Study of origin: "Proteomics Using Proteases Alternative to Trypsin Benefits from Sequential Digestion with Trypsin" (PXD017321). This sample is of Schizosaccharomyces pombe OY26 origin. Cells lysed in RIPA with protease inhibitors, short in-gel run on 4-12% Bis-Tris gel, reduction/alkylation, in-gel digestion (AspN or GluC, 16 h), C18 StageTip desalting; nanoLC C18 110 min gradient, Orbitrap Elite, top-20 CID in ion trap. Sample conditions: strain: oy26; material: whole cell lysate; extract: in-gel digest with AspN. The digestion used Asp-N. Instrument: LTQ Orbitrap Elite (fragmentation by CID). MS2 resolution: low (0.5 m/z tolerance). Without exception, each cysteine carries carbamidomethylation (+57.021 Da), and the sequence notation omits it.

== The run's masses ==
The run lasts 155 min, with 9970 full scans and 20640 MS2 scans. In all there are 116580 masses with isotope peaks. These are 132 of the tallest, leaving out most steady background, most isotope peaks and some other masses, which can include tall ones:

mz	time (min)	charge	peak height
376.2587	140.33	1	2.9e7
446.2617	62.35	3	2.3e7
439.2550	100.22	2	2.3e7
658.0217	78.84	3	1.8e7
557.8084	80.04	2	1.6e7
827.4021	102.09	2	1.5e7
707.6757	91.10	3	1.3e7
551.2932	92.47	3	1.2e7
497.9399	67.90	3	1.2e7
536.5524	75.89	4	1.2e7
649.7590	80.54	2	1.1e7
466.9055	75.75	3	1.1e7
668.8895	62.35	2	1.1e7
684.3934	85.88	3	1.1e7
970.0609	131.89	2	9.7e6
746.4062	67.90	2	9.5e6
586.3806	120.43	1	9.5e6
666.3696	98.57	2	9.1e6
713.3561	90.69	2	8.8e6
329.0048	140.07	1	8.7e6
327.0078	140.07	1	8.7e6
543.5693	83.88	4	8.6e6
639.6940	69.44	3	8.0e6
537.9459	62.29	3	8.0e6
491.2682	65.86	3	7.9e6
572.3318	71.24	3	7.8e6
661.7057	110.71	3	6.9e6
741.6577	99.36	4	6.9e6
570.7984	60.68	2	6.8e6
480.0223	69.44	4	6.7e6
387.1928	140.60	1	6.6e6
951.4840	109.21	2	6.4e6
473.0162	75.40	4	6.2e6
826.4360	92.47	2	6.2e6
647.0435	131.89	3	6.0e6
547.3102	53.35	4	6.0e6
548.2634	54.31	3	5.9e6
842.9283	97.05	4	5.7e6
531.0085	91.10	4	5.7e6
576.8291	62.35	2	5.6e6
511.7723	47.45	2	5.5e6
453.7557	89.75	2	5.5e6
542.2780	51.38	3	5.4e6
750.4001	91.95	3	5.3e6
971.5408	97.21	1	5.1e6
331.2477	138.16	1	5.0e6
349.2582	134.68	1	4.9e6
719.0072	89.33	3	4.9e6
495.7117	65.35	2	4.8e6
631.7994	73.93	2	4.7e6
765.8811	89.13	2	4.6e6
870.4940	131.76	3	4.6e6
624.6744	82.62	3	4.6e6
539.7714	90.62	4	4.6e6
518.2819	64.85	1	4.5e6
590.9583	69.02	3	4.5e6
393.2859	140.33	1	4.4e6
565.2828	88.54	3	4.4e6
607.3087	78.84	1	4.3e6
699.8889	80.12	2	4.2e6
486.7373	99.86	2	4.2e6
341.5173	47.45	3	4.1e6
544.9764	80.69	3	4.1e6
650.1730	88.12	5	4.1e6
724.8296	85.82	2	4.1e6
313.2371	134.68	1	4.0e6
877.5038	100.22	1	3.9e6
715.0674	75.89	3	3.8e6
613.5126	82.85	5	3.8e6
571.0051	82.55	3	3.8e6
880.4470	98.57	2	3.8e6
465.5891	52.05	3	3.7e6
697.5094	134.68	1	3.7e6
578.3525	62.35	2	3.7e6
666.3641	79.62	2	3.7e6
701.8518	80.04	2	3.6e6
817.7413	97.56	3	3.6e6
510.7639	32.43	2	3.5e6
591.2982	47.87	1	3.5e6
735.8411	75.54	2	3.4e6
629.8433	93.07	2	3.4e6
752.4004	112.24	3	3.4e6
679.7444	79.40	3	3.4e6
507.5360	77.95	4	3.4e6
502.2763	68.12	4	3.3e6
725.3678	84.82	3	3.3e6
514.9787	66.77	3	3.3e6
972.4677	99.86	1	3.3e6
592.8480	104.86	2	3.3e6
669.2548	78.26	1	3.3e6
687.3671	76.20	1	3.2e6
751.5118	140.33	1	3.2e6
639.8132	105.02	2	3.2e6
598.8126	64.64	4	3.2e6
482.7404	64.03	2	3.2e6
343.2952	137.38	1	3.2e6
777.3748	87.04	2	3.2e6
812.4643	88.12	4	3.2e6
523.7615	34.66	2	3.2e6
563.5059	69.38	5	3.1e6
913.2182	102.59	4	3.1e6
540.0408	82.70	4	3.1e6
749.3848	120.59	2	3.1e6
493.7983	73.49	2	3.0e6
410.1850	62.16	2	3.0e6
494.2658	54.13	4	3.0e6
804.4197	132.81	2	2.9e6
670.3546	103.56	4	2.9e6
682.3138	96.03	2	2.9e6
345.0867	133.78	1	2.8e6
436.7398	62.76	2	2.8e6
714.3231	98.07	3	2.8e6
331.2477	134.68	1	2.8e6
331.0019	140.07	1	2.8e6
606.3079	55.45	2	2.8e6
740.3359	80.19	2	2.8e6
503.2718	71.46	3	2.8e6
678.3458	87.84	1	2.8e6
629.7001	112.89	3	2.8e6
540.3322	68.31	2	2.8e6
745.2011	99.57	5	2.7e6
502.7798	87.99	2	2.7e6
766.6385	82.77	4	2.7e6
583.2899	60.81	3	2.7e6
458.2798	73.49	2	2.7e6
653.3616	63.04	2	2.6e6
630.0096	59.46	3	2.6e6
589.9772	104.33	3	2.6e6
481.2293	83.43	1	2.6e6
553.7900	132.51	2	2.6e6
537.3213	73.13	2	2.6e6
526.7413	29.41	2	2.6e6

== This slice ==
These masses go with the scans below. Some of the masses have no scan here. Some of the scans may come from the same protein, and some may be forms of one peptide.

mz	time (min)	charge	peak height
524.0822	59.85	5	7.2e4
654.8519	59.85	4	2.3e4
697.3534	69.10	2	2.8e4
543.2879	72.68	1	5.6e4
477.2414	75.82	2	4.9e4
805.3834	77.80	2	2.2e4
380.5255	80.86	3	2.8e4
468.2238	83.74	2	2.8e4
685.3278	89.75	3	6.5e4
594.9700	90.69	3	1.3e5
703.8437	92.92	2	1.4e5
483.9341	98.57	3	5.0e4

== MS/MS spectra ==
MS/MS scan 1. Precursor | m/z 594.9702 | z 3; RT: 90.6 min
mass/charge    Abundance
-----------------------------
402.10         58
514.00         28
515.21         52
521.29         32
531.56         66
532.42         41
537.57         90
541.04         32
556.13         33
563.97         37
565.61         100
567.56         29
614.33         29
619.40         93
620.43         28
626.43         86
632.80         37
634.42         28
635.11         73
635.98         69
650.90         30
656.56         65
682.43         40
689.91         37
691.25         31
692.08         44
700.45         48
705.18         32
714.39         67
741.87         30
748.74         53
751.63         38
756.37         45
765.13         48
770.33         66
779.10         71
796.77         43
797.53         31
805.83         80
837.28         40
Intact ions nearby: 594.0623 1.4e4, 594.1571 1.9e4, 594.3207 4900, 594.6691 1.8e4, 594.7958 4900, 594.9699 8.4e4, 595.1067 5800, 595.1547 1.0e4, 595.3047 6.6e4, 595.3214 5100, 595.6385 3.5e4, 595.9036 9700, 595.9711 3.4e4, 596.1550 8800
Ions assigned: 619.40 is y6+ | 756.37 is y7+ | 521.29 is y10++ | 635.11 is y12++ | 748.74 is y14++ | 805.83 is y15++ | 402.10 is b3+ | 515.21 is b4+ | 614.33 is b5+ | 626.43 is b11++ | 779.10 is b14++ | 620.43 is y6+ isotope
Top hit: (+42.01)-MNNLVKIATHSGTFHA
Confidence in the match: high, 99%
Source protein: MYG1 protein C694.04c (SPAC694.04c, Q9P7T6)

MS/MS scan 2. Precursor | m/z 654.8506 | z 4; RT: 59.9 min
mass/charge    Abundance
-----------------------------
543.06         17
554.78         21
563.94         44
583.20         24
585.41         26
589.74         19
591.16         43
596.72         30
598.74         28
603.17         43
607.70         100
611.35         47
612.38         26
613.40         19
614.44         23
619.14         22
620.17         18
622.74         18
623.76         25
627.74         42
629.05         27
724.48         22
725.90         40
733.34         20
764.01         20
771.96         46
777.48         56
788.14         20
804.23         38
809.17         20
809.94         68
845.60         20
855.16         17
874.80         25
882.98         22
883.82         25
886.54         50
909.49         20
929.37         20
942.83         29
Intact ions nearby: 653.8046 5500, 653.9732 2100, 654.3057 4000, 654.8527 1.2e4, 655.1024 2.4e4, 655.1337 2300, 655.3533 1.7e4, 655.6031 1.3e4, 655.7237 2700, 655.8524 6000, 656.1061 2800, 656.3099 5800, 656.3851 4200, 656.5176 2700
Ions assigned: 733.34 is y6+ | 882.98 is y15++ | 611.35 is b5+ | 724.48 is b6+ | 909.49 is b8+ | 591.16 is b15+++ | 942.83 is b16++ | 725.90 is b18+++
Top hit: MRPIILQGHERPLTQIKYNHDG
Confidence in the match: fairly high, 90%
Source protein: Eukaryotic translation initiation factor 3 subunit I (sum1, P79083)

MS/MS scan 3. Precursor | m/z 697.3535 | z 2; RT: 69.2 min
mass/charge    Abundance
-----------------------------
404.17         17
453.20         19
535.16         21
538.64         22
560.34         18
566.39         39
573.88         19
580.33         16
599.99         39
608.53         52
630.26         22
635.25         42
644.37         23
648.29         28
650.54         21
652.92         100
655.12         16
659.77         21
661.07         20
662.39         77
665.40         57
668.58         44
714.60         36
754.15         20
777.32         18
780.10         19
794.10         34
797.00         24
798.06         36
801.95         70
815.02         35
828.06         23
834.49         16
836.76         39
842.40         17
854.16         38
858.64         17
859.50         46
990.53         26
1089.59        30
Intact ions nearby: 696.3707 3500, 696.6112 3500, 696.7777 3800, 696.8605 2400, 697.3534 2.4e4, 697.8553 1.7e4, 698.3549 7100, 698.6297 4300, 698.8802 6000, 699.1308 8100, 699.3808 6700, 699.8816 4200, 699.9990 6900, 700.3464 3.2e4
Ions assigned: 404.17 is y5+ | 535.16 is y6+ | 648.29 is y7+ | 859.50 is b8+ | 990.53 is b9+ | 1089.59 is b10+ | 652.92 is b13++ | 453.20 is b4-H2O+ | 842.40 is b8-NH3+
Top hit: DINKSSTLMVSGAA
Confidence in the match: fairly high, 90%
Source protein: Eukaryotic translation initiation factor 3 subunit I (sum1, P79083)

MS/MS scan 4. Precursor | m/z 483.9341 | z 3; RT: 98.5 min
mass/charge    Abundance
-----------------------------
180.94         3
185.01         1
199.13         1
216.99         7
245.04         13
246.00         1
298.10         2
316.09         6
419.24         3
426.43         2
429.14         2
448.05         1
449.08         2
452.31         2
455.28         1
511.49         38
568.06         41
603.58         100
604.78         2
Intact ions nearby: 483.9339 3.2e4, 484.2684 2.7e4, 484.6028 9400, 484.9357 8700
Ions assigned: 511.49 is y8++ | 568.06 is y9++ | 603.58 is y10++ | 245.04 is b2+ | 316.09 is b3+ | 216.99 is a2+
Top hit: DEALAVYMLRRL
Confidence in the match: fairly high, 90%
Source protein: MYG1 protein C694.04c (SPAC694.04c, Q9P7T6)

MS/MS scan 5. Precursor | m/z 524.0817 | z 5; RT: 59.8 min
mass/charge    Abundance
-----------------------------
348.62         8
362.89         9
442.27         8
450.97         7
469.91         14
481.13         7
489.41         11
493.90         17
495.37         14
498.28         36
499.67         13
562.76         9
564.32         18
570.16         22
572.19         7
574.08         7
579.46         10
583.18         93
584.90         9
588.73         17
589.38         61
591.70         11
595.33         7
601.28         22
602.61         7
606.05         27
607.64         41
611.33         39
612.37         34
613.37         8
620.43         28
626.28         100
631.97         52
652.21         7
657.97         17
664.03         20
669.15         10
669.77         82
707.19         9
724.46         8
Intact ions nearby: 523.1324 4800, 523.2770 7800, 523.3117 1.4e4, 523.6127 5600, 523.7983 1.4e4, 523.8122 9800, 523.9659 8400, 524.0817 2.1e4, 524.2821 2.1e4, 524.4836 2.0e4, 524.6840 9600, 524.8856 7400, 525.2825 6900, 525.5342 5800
Ions assigned: 442.27 is y4+ | 570.16 is y14+++ | 589.38 is y15+++ | 631.97 is y16+++ | 669.77 is y17+++ | 498.28 is b4+ | 611.33 is b5+ | 724.46 is b6+ | 362.89 is b6++
Top hit: MRPIILQGHERPLTQIKYNHDG
Confidence in the match: fairly high, 90%
Source protein: Eukaryotic translation initiation factor 3 subunit I (sum1, P79083)

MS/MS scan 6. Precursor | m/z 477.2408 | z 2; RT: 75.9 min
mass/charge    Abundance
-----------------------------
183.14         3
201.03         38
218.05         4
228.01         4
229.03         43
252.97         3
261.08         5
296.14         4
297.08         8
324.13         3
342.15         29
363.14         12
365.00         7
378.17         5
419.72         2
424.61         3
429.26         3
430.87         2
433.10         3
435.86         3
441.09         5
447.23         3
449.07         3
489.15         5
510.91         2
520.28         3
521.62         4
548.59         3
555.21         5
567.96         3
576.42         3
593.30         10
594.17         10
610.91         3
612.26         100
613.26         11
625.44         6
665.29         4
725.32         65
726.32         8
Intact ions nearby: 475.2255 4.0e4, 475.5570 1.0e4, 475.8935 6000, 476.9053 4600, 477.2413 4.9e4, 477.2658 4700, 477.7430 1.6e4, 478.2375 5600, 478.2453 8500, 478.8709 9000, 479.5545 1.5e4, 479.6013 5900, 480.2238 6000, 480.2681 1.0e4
Ions assigned: 218.05 is y2+ | 378.17 is y3+ | 612.26 is y5+ | 725.32 is y6+ | 363.14 is y6++ | 419.72 is y7++ | 229.03 is b2+ | 342.15 is b3+ | 489.15 is b4+ | 447.23 is y4-H2O+ | 594.17 is y5-H2O+ | 324.13 is b3-H2O+ | 201.03 is a2+ | 613.26 is y5+ isotope | 726.32 is y6+ isotope
Top hit: DLLFSCAK
Confidence in the match: high, 99%
Source protein: Eukaryotic translation initiation factor 3 subunit I (sum1, P79083)

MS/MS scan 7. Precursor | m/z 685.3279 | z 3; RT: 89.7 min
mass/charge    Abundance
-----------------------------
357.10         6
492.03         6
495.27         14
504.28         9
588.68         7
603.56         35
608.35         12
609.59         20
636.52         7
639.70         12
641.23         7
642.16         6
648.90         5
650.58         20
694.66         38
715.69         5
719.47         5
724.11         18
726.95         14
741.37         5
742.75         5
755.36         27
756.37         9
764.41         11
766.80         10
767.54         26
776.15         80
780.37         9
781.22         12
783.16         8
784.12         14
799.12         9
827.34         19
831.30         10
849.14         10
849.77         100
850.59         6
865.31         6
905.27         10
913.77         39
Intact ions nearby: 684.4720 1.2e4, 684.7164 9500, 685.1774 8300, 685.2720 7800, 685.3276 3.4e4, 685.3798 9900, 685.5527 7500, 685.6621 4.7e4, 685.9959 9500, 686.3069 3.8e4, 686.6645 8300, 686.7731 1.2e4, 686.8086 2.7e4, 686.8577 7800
Ions assigned: 495.27 is y4+ | 608.35 is y5+ | 755.36 is y6+ | 694.66 is y11++ | 776.15 is y12++ | 849.77 is y13++ | 913.77 is y14++ | 609.59 is y14+++ | 357.10 is b3+ | 504.28 is b4+ | 764.41 is b6+ | 650.58 is b10++ | 724.11 is b11++ | 780.37 is b12++ | 831.30 is b13++ | 756.37 is y6+ isotope
Top hit: DLQFYPDRTYFITSCK
Confidence in the match: high, 99%
Source protein: Eukaryotic translation initiation factor 3 subunit I (sum1, P79083)

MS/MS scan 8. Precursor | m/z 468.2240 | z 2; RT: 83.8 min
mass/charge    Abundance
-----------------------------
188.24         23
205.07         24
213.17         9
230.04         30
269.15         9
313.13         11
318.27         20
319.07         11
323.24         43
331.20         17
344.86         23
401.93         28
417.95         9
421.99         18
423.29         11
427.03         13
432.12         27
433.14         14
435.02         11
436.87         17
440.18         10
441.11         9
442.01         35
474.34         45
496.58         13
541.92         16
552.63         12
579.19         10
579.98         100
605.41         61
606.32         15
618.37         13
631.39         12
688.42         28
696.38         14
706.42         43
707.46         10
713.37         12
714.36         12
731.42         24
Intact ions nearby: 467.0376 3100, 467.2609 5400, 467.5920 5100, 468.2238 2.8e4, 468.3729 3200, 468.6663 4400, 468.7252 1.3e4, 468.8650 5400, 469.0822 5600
Ions assigned: 205.07 is y1+ | 318.27 is y2+ | 474.34 is y3+ | 605.41 is y4+ | 706.42 is y5+ | 230.04 is b2+ | 331.20 is b3+ | 618.37 is b5+ | 731.42 is b6+ | 688.42 is y5-H2O+ | 213.17 is b2-NH3+ | 313.13 is b3-H2O+ | 713.37 is b6-H2O+ | 606.32 is y4+ isotope | 707.46 is y5+ isotope
Top hit: DNTMRLW
Confidence in the match: high, 99%
Source protein: Eukaryotic translation initiation factor 3 subunit I (sum1, P79083)

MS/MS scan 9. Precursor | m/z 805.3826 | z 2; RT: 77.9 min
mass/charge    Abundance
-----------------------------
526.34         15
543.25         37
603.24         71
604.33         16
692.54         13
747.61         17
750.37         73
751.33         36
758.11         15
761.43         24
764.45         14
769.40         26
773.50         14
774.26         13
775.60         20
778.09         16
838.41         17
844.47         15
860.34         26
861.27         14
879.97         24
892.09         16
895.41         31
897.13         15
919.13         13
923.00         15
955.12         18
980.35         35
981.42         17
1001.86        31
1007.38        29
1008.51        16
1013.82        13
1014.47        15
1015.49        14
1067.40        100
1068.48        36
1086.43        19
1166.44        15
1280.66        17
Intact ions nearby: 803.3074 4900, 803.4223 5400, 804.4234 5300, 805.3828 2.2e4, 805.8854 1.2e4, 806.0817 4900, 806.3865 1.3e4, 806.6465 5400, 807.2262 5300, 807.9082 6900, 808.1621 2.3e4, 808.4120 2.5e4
Ions assigned: 603.24 is y5+ | 750.37 is y6+ | 980.35 is y8+ | 1067.40 is y9+ | 1166.44 is y10+ | 1280.66 is y11+ | 543.25 is b5+ | 860.34 is b8+ | 1007.38 is b9+ | 1086.43 is b10-H2O+ | 604.33 is y5+ isotope | 751.33 is y6+ isotope | 861.27 is b8+ isotope | 981.42 is y8+ isotope | 1008.51 is b9+ isotope | 1068.48 is y9+ isotope
Top hit: DTLNVSTEFPEETK
Confidence in the match: high, 99%
Source protein: Pre-rRNA-processing protein esf2 (esf2, O74362)

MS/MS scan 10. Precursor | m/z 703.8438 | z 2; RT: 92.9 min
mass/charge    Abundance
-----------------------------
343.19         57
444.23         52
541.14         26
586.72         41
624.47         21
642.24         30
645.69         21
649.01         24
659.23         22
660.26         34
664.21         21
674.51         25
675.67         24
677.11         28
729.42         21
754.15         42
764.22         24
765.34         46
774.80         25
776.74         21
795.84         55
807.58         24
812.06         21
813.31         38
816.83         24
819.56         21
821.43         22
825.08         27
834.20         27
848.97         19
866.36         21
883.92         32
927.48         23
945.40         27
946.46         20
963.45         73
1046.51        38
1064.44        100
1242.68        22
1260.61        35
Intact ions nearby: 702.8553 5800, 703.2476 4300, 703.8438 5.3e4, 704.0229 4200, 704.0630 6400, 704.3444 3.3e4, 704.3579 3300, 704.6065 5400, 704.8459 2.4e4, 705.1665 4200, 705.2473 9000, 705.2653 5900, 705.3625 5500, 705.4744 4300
Ions assigned: 343.19 is y3+ | 444.23 is y4+ | 765.34 is y7+ | 866.36 is y8+ | 541.14 is b5+ | 642.24 is b6+ | 729.42 is b7+ | 963.45 is b9+ | 1064.44 is b10+ | 1260.61 is b12+ | 945.40 is b9-H2O+ | 1046.51 is b10-H2O+ | 1242.68 is b12-H2O+ | 946.46 is b9-H2O+ isotope
Top hit: DTPLNTSSFTPVQ
Confidence in the match: high, 99%
Source protein: Eukaryotic translation initiation factor 3 subunit I (sum1, P79083)

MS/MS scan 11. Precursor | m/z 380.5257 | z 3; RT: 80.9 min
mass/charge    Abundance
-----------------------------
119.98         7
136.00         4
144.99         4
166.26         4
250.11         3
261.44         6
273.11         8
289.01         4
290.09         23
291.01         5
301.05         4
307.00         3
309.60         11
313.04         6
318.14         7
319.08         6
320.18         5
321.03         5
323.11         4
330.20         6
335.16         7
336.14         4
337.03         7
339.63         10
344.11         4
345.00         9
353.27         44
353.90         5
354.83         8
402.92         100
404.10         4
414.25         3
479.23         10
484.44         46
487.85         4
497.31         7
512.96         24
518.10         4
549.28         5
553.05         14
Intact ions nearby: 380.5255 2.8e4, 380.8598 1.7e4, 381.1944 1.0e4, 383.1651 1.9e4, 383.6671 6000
Ions assigned: 313.04 is y2+ | 549.28 is y4+ | 353.27 is y5++ | 402.92 is y6++ | 484.44 is y7++ | 512.96 is y8++ | 414.25 is b7++ | 318.14 is b3-H2O+ | 479.23 is b8-NH3++ or b8-H2O++ | 119.98 is imm F | 136.00 is imm Y
Top hit: DGYVRVHFF
Confidence in the match: high, 99%
Source protein: Eukaryotic translation initiation factor 3 subunit I (sum1, P79083)

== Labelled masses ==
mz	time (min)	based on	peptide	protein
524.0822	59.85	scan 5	MRPIILQGHERPLTQIKYNHDG	sum1
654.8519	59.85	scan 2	MRPIILQGHERPLTQIKYNHDG	sum1
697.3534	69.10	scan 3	DINKSSTLMVSGAA	sum1
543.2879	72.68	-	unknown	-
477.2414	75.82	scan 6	DLLFSCAK	sum1
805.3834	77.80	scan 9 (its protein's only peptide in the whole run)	DTLNVSTEFPEETK	esf2 (rests on one peptide)
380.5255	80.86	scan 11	DGYVRVHFF	sum1
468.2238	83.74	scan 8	DNTMRLW	sum1
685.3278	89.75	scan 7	DLQFYPDRTYFITSCK	sum1
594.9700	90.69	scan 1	(+42.01)-MNNLVKIATHSGTFHA	SPAC694.04c
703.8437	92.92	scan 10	DTPLNTSSFTPVQ	sum1
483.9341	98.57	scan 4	DEALAVYMLRRL	SPAC694.04c

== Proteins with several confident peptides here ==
- Scans 1 and 4: 2 peptides of MYG1 protein C694.04c (SPAC694.04c, Q9P7T6). These scans cover residues 1-28 of its 324 residues.
- Scans 2, 3, 5, 6, 7, 8, 10 and 11: 7 peptides of Eukaryotic translation initiation factor 3 subunit I (sum1, P79083). These scans cover residues 1-30, 59-79, 196-211, 232-244 and 309-317 of its 328 residues.